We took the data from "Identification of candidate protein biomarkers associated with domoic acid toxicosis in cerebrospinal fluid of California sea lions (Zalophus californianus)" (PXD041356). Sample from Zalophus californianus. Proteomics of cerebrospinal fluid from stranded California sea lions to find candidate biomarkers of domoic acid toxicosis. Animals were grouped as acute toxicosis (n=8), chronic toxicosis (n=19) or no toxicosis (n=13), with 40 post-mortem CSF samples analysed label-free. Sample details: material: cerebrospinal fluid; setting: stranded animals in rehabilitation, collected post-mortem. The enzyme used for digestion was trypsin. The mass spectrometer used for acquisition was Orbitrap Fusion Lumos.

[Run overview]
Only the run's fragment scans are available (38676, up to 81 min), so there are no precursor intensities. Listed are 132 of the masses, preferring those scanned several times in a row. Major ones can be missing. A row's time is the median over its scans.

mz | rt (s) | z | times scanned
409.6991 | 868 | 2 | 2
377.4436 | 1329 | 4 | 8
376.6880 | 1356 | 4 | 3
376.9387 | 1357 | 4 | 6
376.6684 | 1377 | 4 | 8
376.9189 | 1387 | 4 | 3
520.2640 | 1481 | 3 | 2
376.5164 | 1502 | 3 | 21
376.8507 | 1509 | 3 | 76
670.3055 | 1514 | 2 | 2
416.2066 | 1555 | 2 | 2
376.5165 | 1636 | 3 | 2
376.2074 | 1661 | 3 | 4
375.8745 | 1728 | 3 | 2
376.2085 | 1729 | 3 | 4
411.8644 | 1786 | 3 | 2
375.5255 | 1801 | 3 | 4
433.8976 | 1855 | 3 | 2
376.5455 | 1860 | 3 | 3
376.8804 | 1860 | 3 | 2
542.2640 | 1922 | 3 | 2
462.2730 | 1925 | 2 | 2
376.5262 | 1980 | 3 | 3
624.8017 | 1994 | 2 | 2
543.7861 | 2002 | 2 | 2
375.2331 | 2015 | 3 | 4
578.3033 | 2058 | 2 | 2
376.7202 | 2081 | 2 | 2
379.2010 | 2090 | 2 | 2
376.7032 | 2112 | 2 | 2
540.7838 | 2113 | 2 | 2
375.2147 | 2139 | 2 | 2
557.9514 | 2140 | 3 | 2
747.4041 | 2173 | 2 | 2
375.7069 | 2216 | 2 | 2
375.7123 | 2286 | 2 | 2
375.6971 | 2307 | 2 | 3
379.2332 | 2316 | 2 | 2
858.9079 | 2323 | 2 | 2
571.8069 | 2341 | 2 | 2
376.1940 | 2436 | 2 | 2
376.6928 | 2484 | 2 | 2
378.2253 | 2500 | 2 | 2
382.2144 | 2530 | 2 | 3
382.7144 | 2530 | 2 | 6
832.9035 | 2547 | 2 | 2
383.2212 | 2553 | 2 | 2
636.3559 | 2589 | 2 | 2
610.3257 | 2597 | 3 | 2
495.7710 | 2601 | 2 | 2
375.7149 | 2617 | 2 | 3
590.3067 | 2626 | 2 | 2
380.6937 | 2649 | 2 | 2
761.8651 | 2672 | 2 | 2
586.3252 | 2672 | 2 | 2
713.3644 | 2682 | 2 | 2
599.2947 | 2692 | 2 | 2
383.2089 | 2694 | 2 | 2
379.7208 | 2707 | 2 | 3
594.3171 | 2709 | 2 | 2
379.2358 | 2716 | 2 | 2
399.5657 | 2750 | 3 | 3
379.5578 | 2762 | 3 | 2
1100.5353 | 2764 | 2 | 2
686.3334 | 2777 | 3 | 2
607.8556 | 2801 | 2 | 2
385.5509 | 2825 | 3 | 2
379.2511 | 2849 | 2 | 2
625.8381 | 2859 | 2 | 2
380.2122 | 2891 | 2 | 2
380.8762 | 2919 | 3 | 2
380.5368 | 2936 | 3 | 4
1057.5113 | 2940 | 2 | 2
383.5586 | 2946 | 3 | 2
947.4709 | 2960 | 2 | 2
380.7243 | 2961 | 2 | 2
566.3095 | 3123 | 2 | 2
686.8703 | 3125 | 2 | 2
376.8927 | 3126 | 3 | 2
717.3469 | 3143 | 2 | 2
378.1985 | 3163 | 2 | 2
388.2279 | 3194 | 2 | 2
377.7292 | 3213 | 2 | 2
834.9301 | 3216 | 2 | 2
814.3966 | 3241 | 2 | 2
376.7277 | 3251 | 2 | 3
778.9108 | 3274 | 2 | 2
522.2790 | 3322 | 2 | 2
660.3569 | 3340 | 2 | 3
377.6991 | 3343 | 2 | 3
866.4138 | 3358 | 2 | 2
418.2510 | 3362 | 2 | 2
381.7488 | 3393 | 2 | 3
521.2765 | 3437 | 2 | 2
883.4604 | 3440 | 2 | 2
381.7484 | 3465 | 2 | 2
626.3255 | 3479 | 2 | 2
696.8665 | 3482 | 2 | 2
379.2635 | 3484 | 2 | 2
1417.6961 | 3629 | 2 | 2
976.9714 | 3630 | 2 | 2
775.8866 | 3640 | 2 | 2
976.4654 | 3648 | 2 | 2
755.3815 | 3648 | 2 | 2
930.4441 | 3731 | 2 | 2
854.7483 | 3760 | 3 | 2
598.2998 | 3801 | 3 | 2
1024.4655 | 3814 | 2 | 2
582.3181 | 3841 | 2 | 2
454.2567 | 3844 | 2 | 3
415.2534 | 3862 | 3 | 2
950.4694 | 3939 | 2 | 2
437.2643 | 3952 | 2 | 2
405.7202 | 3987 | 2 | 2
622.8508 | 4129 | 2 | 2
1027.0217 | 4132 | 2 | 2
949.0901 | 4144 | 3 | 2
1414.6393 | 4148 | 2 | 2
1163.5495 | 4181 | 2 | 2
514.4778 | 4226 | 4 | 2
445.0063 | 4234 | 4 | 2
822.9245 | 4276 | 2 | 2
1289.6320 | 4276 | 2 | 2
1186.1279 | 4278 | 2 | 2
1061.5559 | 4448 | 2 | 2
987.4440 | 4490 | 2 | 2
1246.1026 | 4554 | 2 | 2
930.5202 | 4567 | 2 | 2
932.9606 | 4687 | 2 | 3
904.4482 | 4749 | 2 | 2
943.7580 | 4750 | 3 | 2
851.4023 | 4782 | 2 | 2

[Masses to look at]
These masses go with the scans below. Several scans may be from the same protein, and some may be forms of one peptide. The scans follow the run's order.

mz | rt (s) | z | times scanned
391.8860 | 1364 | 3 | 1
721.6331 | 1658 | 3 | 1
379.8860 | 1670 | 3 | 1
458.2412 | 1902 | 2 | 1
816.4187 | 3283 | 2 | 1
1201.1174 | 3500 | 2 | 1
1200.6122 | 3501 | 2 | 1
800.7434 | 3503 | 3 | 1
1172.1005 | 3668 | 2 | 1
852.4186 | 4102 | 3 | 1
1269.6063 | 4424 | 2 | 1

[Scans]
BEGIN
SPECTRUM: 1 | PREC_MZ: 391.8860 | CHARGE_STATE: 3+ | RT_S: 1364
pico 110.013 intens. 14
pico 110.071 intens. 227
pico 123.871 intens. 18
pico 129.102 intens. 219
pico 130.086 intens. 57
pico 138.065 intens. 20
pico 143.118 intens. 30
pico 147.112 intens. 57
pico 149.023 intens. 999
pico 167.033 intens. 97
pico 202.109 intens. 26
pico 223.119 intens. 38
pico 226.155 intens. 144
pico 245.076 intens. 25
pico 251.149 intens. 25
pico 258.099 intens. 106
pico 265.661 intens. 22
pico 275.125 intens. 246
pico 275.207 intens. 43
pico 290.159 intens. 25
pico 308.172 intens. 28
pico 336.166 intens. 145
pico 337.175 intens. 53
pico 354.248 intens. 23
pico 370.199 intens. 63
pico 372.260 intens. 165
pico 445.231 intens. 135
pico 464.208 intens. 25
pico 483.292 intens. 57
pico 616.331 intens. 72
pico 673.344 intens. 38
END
Peptide: HHLGLDEPKK 0.99
Protein: Insulin-like growth factor-binding protein 2 (IGFBP2, A0A6J2CXW3)
Peaks accounted for: 110.071 = immonium H; 129.102 = y1-H2O; 130.086 = y1-NH3; 138.065 = b2++; 147.112 = y1; 223.119 = b4++; 275.125 = b2; 275.207 = y2; 308.172 = HLG internal; 337.175 = b6++; 354.248 = y3-H2O; 370.199 = b3-H2O; 372.260 = y3; 445.231 = b4; 483.292 = y4-H2O; 616.331 = y5; 673.344 = b6

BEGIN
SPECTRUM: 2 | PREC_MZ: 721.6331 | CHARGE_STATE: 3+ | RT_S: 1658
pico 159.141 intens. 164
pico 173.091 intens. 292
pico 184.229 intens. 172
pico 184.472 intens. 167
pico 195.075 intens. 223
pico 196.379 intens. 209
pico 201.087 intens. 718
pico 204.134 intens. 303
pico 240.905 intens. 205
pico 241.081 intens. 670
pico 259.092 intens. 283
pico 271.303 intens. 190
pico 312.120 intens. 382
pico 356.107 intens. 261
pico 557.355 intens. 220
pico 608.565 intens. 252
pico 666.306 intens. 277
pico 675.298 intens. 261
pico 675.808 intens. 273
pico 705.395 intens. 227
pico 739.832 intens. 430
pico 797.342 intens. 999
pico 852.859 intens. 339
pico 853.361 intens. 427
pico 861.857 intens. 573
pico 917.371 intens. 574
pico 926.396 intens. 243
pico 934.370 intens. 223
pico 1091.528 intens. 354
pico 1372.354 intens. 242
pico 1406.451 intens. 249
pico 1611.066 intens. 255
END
Peptide: (-17.03)-QEAEEDEEEEEEEKDKGK 0.90
Protein: Nuclear migration protein nudC (NUDC, A0A6J2AYU7)
Peaks accounted for: 173.091 = EA-CO internal; 201.087 = EA internal; 204.134 = y2; 241.081 = b2; 259.092 = EE internal; 312.120 = b3; 666.306 = y11-H2O++; 675.298 = y11++; 739.832 = y12++; 797.342 = y13++; 852.859 = y14-H2O++; 853.361 = y14-NH3++; 861.857 = y14++; 917.371 = y15-H2O++; 926.396 = y15++; 1091.528 = y9

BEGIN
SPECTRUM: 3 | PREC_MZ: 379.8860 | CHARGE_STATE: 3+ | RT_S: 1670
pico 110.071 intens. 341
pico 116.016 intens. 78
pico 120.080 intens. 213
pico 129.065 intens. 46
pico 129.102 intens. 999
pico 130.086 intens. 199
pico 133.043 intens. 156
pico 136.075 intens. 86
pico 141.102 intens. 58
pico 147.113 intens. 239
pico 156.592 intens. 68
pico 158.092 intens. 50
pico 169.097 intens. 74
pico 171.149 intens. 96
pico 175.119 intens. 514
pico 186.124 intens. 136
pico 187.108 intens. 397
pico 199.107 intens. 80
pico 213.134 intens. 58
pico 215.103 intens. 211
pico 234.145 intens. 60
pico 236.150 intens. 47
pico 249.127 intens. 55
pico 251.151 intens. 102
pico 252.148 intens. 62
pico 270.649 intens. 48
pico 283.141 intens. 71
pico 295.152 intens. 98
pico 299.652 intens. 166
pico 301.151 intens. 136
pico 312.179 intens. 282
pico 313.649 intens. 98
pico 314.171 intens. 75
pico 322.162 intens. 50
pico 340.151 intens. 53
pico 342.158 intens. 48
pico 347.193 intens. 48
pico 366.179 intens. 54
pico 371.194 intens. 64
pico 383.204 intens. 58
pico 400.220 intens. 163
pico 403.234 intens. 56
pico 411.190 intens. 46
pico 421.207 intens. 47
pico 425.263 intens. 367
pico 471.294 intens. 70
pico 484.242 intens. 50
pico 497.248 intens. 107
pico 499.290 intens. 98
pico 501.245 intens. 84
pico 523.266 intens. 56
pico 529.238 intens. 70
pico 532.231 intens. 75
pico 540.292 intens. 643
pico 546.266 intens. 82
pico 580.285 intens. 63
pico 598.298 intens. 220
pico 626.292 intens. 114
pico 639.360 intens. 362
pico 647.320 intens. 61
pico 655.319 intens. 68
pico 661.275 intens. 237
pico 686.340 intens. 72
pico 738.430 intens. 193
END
Peptide: GKDVVVDIHR 0.99
Protein: Nuclear migration protein nudC (NUDC, A0A6J2AYU7)
Peaks accounted for: 110.071 = immonium H; 156.592 = y2++; 158.092 = y1-NH3; 169.097 = b2-NH3; 175.119 = y1; 186.124 = b2; 187.108 = DV-CO internal; 213.134 = y3++; 215.103 = DV internal; 251.151 = IH internal; 270.649 = y4++; 283.141 = b3-H2O; 295.152 = y2-NH3; 301.151 = b3; 312.179 = y2; 314.171 = DVV internal; 366.179 = DIH internal; 400.220 = b4; 425.263 = y3; 471.294 = a5; 499.290 = b5; 523.266 = y4-NH3; 540.292 = y4; 639.360 = y5; 738.430 = y6

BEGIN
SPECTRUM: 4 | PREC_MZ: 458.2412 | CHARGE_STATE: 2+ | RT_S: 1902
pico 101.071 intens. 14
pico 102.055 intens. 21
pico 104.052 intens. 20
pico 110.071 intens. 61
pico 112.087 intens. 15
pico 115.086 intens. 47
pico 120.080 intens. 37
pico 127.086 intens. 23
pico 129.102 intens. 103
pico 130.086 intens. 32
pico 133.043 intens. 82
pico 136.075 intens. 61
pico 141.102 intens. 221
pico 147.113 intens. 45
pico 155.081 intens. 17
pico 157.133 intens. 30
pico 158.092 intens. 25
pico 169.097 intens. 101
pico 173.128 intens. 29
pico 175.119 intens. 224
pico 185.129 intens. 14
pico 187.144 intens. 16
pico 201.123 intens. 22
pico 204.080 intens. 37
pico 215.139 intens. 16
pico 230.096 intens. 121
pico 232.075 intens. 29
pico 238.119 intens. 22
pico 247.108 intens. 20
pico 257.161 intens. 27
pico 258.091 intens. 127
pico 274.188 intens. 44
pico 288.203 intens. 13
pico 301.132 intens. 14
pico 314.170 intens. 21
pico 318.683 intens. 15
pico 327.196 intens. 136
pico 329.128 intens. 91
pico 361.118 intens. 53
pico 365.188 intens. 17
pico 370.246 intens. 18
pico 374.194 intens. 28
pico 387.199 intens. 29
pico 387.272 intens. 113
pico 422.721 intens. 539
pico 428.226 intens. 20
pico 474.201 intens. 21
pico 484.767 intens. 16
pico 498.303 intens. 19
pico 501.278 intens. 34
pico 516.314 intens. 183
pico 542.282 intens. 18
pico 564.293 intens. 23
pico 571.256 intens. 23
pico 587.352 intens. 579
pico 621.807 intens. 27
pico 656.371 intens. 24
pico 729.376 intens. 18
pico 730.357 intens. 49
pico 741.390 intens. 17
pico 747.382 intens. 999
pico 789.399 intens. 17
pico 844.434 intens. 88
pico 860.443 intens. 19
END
Peptide: APC(+57.02)AELVR 0.99
Protein: Insulin-like growth factor-binding protein 2 (IGFBP2, A0A6J2CXW3)
Peaks accounted for: 102.055 = immonium E; 112.087 = immonium R-NH3; 133.043 = immonium C(cam); 141.102 = a2; 158.092 = y1-NH3; 169.097 = b2; 175.119 = y1; 204.080 = C(+57.02)A-CO internal; 230.096 = PC(+57.02)-CO internal; 232.075 = C(+57.02)A internal; 257.161 = y2-NH3; 258.091 = PC(+57.02) internal; 274.188 = y2; 301.132 = a3; 314.170 = AEL internal; 329.128 = b3; 361.118 = C(+57.02)AE internal; 365.188 = y6-H2O++; 370.246 = y3-NH3; 374.194 = y6++; 387.272 = y3; 422.721 = y7++; 474.201 = C(+57.02)AEL internal; 498.303 = y4-H2O; 516.314 = y4; 571.256 = PC(+57.02)AEL internal; 587.352 = y5; 729.376 = y6-H2O; 730.357 = y6-NH3; 747.382 = y6; 844.434 = y7

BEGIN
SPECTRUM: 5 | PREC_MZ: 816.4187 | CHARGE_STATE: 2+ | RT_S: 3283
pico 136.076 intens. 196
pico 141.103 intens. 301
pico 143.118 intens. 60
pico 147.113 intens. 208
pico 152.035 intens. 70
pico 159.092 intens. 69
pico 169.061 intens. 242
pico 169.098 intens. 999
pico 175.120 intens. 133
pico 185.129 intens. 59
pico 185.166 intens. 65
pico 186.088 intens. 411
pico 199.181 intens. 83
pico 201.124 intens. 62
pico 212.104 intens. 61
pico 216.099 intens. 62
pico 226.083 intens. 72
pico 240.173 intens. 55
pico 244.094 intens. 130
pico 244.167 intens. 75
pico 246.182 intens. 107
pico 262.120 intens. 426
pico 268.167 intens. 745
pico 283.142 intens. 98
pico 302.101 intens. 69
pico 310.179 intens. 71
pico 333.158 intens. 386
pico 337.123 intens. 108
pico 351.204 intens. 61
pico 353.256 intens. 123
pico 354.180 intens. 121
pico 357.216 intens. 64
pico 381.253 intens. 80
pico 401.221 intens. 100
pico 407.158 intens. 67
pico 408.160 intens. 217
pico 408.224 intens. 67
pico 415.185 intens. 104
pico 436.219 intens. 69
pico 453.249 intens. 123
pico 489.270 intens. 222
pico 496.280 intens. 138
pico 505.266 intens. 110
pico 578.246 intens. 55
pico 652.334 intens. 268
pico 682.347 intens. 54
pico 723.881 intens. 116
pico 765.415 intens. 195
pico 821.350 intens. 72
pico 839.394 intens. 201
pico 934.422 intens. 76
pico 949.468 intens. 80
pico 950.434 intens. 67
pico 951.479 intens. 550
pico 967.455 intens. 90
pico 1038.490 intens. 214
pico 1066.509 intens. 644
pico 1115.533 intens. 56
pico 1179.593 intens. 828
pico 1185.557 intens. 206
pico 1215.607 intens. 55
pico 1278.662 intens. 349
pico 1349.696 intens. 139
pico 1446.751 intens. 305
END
Peptide: GQPAVIDGELYNEVK 0.99
Protein: Nuclear migration protein nudC (NUDC, A0A6J2AYU7)
Peaks accounted for: 136.076 = immonium Y; 141.103 = PA-CO internal; 147.113 = y1; 169.061 = b2-NH3; 169.098 = PA internal; 186.088 = b2; 216.099 = NE-CO internal; 226.083 = NE-H2O internal; 244.094 = NE internal; 246.182 = y2; 268.167 = PAV internal; 283.142 = b3; 302.101 = DGE internal; 354.180 = b4; 357.216 = y3-H2O; 381.253 = PAVI internal; 407.158 = YNE internal; 415.185 = IDGE internal; 436.219 = b5-NH3; 453.249 = b5; 489.270 = y4; 496.280 = PAVID internal; 652.334 = y5; 723.881 = y13++; 765.415 = y6; 951.479 = y8; 1066.509 = y9; 1179.593 = y10; 1278.662 = y11; 1349.696 = y12; 1446.751 = y13
Probably co-isolated: FNALFAQGNYSEAAK [z=2] - 262.120 = b2; 333.158 = b3; 505.266 = y5; 839.394 = y8; 967.455 = y9; 1038.490 = y10; 1185.557 = y11

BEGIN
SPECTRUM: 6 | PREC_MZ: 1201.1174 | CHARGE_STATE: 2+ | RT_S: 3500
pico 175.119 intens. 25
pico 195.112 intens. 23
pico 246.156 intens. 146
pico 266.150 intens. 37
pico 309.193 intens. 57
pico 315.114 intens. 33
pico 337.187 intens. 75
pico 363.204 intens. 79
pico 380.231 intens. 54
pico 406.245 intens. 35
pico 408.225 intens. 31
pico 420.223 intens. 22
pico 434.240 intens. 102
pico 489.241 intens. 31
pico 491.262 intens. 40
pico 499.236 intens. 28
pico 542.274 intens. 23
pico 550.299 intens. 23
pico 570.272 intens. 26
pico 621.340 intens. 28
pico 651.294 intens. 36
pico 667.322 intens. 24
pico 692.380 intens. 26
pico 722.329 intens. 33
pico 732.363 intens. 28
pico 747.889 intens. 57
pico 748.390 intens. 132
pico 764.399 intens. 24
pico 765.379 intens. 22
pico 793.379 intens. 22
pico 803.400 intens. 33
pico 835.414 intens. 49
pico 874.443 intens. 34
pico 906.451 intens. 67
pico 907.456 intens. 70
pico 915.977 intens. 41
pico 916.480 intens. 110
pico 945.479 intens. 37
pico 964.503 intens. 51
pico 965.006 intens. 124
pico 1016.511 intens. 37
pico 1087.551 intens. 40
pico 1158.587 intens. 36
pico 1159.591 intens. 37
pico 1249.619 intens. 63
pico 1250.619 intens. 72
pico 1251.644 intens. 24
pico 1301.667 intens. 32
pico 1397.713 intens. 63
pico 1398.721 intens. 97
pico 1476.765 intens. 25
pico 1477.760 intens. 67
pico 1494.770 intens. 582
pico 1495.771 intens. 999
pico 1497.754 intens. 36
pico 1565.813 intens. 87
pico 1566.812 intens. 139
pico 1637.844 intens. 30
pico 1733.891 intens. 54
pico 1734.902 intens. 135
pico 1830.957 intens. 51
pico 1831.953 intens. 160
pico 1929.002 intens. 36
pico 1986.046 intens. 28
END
Peptide: LAAC(+57.02)GPPPAAPPAAAAAAAASGVAGDAR isolated at M+1 0.99
Protein: Insulin-like growth factor-binding protein 2 (IGFBP2, A0A6J2CXW3)
Peaks accounted for: 175.119 = y1; 246.156 = y2; 266.150 = PPA internal; 315.114 = C(+57.02)GP internal; 337.187 = PPAA internal; 363.204 = PPPA internal; 408.225 = PPAAA internal; 434.240 = PPPAA internal; 489.241 = y5; 542.274 = a6; 570.272 = b6; 667.322 = b7; 732.363 = y8; 747.889 = y18++; 748.390 = y18++ M+1; 803.400 = y9; 835.414 = b9; 874.443 = y10; 906.451 = b10; 907.456 = y22-NH3++; 915.977 = y22++; 916.480 = y22++ M+1; 945.479 = y11; 964.503 = y23++; 965.006 = y23++ M+1; 1016.511 = y12; 1087.551 = y13; 1158.587 = y14; 1159.591 = y14 M+1; 1397.713 = y17; 1398.721 = y17 M+1; 1476.765 = y18-H2O; 1477.760 = y18-H2O M+1; 1494.770 = y18; 1495.771 = y18 M+1; 1565.813 = y19; 1566.812 = y19 M+1; 1733.891 = y21; 1734.902 = y21 M+1; 1830.957 = y22; 1831.953 = y22 M+1

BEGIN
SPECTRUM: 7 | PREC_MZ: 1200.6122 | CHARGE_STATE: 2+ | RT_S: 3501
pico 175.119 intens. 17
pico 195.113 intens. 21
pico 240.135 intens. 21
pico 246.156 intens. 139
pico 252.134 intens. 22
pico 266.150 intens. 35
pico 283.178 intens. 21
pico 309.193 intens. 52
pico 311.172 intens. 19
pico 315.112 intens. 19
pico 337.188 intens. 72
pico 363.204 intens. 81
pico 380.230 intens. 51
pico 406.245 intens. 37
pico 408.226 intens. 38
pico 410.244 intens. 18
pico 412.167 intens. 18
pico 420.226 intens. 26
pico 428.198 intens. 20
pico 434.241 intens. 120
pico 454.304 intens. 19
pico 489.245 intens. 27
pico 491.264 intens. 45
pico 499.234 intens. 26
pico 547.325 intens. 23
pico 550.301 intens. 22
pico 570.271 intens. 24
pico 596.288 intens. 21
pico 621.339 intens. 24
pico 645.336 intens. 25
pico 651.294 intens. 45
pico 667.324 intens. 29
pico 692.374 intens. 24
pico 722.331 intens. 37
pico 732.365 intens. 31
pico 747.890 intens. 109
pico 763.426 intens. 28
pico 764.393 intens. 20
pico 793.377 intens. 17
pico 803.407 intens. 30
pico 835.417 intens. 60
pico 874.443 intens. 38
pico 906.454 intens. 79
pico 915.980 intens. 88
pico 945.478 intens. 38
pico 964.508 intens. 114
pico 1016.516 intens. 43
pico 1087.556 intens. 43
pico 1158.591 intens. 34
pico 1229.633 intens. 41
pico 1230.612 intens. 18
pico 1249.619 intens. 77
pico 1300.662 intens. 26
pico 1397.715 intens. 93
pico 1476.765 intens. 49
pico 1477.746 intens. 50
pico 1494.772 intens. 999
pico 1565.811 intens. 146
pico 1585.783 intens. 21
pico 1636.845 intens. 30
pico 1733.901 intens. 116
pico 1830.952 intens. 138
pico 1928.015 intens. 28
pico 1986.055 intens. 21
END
Peptide: LAAC(+57.02)GPPPAAPPAAAAAAAASGVAGDAR 0.99
Protein: Insulin-like growth factor-binding protein 2 (IGFBP2, A0A6J2CXW3)
Peaks accounted for: 175.119 = y1; 195.113 = PP internal; 240.135 = PAA internal; 246.156 = y2; 252.134 = GPP internal; 266.150 = PPA internal; 311.172 = PAAA internal; 315.112 = C(+57.02)GP internal; 337.188 = PPAA internal; 363.204 = PPPA internal; 408.226 = PPAAA internal; 412.167 = C(+57.02)GPP internal; 434.241 = PPPAA internal; 489.245 = y5; 570.271 = b6; 645.336 = y7; 667.324 = b7; 732.365 = y8; 747.890 = y18++; 803.407 = y9; 835.417 = b9; 874.443 = y10; 906.454 = b10; 915.980 = y22++; 945.478 = y11; 964.508 = y23++; 1016.516 = y12; 1087.556 = y13; 1158.591 = y14; 1229.633 = y15; 1300.662 = y16; 1397.715 = y17; 1476.765 = y18-H2O; 1477.746 = y18-NH3; 1494.772 = y18; 1565.811 = y19; 1636.845 = y20; 1733.901 = y21; 1830.952 = y22; 1928.015 = y23

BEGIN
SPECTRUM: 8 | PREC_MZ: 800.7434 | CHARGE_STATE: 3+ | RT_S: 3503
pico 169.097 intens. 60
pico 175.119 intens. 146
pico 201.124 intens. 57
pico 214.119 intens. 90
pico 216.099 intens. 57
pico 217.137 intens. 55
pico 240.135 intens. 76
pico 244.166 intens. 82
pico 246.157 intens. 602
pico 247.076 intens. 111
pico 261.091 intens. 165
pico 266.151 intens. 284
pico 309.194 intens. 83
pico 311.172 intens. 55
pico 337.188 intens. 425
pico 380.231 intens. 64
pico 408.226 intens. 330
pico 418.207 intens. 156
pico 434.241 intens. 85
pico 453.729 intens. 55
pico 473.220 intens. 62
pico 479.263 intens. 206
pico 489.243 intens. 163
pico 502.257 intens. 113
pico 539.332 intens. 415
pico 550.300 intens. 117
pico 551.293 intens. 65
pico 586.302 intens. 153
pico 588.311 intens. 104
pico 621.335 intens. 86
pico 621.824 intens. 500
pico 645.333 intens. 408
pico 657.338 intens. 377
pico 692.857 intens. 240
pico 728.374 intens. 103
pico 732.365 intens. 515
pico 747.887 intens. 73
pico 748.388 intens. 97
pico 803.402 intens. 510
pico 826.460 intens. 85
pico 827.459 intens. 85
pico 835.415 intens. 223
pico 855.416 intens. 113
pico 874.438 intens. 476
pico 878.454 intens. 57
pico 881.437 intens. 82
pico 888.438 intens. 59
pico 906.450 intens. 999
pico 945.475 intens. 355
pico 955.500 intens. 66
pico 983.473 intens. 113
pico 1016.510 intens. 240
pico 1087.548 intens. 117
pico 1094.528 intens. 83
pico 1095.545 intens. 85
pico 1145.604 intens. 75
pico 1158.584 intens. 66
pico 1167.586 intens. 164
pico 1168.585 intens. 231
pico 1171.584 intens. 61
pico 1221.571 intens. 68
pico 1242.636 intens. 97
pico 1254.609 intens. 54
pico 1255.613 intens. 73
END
Same neutral mass as scan 7, at another charge and at about the same time. The peaks in common include that scan's y8, y9, y10, y11, y12, y13, y14 and y18++.
Peptide: LAAC(+57.02)GPPPAAPPAAAAAAAASGVAGDAR 0.99
Protein: Insulin-like growth factor-binding protein 2 (IGFBP2, A0A6J2CXW3)
Peaks accounted for: 169.097 = PA internal; 175.119 = y1; 214.119 = AAA internal; 216.099 = ASG internal; 240.135 = PAA internal; 246.157 = y2; 266.151 = PPA internal; 311.172 = PAAA internal; 337.188 = PPAA internal; 408.226 = PPAAA internal; 418.207 = y4; 434.241 = PPPAA internal; 473.220 = b5; 479.263 = PPAAAA internal; 489.243 = y5; 588.311 = y6; 645.333 = y7; 732.365 = y8; 747.887 = y18++; 748.388 = y18++ M+1; 803.402 = y9; 835.415 = b9; 874.438 = y10; 878.454 = a10; 888.438 = b10-H2O; 906.450 = b10; 945.475 = y11; 955.500 = y23-H2O++; 1016.510 = y12; 1087.548 = y13; 1158.584 = y14; 1171.584 = b13; 1242.636 = b14

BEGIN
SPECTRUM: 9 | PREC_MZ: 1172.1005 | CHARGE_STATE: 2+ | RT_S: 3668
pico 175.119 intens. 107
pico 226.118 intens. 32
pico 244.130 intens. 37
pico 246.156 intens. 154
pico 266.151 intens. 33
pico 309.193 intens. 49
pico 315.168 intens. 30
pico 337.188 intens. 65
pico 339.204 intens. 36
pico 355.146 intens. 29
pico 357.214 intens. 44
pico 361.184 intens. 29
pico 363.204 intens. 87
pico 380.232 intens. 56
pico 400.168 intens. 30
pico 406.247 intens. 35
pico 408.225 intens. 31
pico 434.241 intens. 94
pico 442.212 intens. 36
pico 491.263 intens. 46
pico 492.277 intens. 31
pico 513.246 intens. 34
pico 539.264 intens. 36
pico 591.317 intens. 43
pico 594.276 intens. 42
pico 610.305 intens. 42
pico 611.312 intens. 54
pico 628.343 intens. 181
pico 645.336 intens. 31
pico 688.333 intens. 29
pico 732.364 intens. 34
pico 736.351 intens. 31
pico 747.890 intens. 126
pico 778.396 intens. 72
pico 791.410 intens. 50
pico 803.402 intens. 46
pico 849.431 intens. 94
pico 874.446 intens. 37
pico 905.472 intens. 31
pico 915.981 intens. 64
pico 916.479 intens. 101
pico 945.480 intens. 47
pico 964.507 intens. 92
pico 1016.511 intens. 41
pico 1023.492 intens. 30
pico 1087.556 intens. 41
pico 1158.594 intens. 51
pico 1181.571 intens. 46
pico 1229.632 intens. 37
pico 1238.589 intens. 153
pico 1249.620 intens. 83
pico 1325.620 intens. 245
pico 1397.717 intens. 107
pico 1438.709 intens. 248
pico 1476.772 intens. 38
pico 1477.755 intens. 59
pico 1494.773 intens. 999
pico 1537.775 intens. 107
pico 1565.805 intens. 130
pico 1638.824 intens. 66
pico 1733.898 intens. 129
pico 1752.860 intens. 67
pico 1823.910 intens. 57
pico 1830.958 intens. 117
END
Relative to scan 8, this peptide measures about 57.02 Da lighter. Recurring here: scan 8's y8, y9, y10, y11, y12, y13, y14 and y18++. Moved by the same mass: scan 8's b9 to 778.396, b10 to 849.431, y4 to 361.184 (y3 here).
Peptide: LAACGPPPAAPPAAAAAAAASGVAGDAR 0.99
Protein: Insulin-like growth factor-binding protein 2 (IGFBP2, A0A6J2CXW3)
Peaks accounted for: 175.119 = y1; 226.118 = SGV-H2O internal; 244.130 = SGV internal; 246.156 = y2; 266.151 = PPA internal; 315.168 = ASGV internal; 337.188 = PPAA internal; 355.146 = CGPP internal; 361.184 = y3; 363.204 = PPPA internal; 408.225 = PPAAA internal; 434.241 = PPPAA internal; 513.246 = b6; 610.305 = b7; 645.336 = y7; 732.364 = y8; 747.890 = y18++; 778.396 = b9; 803.402 = y9; 849.431 = b10; 874.446 = y10; 915.981 = y22++; 916.479 = y22++ M+1; 945.480 = y11; 964.507 = y23++; 1016.511 = y12; 1087.556 = y13; 1158.594 = y14; 1229.632 = y15; 1397.717 = y17; 1476.772 = y18-H2O; 1477.755 = y18-NH3; 1494.773 = y18; 1565.805 = y19; 1733.898 = y21; 1830.958 = y22

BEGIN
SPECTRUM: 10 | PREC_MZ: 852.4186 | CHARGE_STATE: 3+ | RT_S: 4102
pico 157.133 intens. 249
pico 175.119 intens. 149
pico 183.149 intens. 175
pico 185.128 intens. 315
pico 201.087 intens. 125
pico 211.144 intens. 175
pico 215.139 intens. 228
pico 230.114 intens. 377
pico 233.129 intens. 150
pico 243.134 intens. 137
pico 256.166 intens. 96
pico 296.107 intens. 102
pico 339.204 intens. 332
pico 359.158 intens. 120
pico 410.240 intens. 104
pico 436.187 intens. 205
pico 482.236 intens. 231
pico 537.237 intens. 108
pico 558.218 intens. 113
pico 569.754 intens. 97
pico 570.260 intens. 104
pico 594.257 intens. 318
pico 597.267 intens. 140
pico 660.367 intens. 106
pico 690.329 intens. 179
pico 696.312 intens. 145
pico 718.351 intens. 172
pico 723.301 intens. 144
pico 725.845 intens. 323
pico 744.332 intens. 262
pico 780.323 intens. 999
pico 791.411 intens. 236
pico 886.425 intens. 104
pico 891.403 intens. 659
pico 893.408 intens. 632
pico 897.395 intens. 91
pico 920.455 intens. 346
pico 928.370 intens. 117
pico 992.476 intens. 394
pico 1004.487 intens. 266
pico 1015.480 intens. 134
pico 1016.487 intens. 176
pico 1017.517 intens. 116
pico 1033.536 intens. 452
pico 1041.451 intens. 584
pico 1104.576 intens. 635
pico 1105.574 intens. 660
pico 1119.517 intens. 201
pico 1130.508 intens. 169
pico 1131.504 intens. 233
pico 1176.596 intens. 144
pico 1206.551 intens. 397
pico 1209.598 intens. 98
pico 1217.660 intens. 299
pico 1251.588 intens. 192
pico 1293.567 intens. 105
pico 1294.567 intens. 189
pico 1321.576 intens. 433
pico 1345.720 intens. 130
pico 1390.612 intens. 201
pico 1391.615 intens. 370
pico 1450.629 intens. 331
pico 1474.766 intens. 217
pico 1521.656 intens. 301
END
Peptide: C(+57.02)YPHPGSELPLQALVLGEGTC(+57.02)EK 0.99
Protein: Insulin-like growth factor-binding protein 2 (IGFBP2, A0A6J2CXW3)
Peaks accounted for: 296.107 = a2; 339.204 = PLQ internal; 410.240 = PLQA internal; 436.187 = y3; 537.237 = y4; 558.218 = b4; 569.754 = b10++; 570.260 = b10++ M+1; 594.257 = y5; 690.329 = b12++; 723.301 = y6; 725.845 = b13++; 780.323 = y7; 893.408 = y8; 928.370 = b8; 992.476 = y9; 1041.451 = b9; 1176.596 = y11; 1251.588 = b11
Probably co-isolated: ALAEDSDIFFDYSGR [z=2] - 175.119 = y1; 185.128 = b2; 256.166 = b3; 482.236 = y4; 597.267 = y5; 744.332 = y6; 891.403 = y7; 1004.487 = y8; 1119.517 = y9; 1206.551 = y10; 1321.576 = y11; 1521.656 = y13

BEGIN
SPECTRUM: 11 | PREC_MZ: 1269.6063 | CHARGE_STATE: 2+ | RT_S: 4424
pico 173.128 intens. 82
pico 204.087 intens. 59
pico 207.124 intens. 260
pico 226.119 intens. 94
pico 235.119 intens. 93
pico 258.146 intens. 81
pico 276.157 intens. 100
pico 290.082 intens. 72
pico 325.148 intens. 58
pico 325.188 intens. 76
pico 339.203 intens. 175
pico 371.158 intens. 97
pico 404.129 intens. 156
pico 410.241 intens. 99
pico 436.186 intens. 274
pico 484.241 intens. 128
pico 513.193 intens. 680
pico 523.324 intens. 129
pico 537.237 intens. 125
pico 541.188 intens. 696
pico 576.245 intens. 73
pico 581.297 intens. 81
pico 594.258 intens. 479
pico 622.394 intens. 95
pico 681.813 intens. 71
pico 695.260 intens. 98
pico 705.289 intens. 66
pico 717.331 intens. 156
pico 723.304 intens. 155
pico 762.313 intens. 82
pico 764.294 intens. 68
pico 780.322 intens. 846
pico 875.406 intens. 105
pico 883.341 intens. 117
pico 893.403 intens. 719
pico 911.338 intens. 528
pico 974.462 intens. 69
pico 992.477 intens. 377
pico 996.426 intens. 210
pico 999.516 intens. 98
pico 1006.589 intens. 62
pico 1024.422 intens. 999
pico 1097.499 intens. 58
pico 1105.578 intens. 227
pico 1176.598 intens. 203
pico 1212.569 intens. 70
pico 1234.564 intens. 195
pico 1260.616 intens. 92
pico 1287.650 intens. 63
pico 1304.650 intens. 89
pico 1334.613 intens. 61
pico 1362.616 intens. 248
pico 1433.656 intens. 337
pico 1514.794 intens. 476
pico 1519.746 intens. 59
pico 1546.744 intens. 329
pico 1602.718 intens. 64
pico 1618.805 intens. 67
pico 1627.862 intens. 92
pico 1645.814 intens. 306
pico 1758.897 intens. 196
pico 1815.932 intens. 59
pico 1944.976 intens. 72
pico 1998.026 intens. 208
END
Compared with scan 10, the neutral mass is about 17.04 Da lighter. The peaks in common include that scan's y3, y4, y5, y6, y7, y8, y9 and y11. Shifted by that mass, divided by the ion's charge: that scan's b4 to 541.188, b8 to 911.338, b9 to 1024.422, b11 to 1234.564, b12++ to 681.813.
Peptide: C(+39.99)YPHPGSELPLQALVLGEGTC(+57.02)EK 0.70
Protein: Insulin-like growth factor-binding protein 2 (IGFBP2, A0A6J2CXW3), if the peptide is right
Peaks accounted for: 207.124 = PH-CO internal; 235.119 = PH internal; 258.146 = y2-H2O; 276.157 = y2; 290.082 = C(+57.02)E internal; 339.203 = PLQ internal; 371.158 = PGSE internal; 404.129 = b3; 410.241 = PLQA internal; 436.186 = y3; 484.241 = PGSEL internal; 513.193 = a4; 523.324 = PLQAL internal; 537.237 = y4; 541.188 = b4; 576.245 = y5-H2O; 581.297 = PGSELP internal; 594.258 = y5; 622.394 = PLQALV internal; 681.813 = b12++; 695.260 = b6; 705.289 = y6-H2O; 717.331 = b13++; 723.304 = y6; 762.313 = y7-H2O; 764.294 = b7-H2O; 780.322 = y7; 875.406 = y8-H2O; 883.341 = a8; 893.403 = y8; 911.338 = b8; 974.462 = y9-H2O; 992.477 = y9; 996.426 = a9; 999.516 = y19++; 1024.422 = b9; 1176.598 = y11; 1234.564 = b11; 1260.616 = p-H2O++; 1304.650 = y12; 1362.616 = b12; 1433.656 = b13; 1514.794 = y14; 1546.744 = b14; 1627.862 = y15; 1645.814 = b15; 1758.897 = b16; 1815.932 = b17; 1944.976 = b18; 1998.026 = y19

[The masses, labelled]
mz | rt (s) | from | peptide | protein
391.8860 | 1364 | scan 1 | HHLGLDEPKK | IGFBP2
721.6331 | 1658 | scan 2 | (-17.03)-QEAEEDEEEEEEEKDKGK | NUDC
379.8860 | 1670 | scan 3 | GKDVVVDIHR | NUDC
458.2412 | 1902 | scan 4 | APC(+57.02)AELVR | IGFBP2
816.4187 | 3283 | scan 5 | GQPAVIDGELYNEVK | NUDC
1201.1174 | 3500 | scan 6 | LAAC(+57.02)GPPPAAPPAAAAAAAASGVAGDAR isolated at M+1 | IGFBP2
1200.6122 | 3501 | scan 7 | LAAC(+57.02)GPPPAAPPAAAAAAAASGVAGDAR | IGFBP2
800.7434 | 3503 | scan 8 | LAAC(+57.02)GPPPAAPPAAAAAAAASGVAGDAR | IGFBP2
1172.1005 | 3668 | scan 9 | LAACGPPPAAPPAAAAAAAASGVAGDAR | IGFBP2
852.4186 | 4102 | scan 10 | C(+57.02)YPHPGSELPLQALVLGEGTC(+57.02)EK | IGFBP2
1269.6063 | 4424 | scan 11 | C(+39.99)YPHPGSELPLQALVLGEGTC(+57.02)EK (uncertain) | IGFBP2, if the peptide is right

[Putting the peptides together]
- Scans 1, 4, 6, 7, 8, 9 and 10: 4 peptides of Insulin-like growth factor-binding protein 2 (IGFBP2, A0A6J2CXW3). These scans cover residues 49-84, 115-137 and 212-221 of its 329 residues. Scan 11 may belong here too.
- Scans 2, 3 and 5: 3 peptides of Nuclear migration protein nudC (NUDC, A0A6J2AYU7). These scans cover residues 143-160, 197-206 and 215-229 of its 333 residues.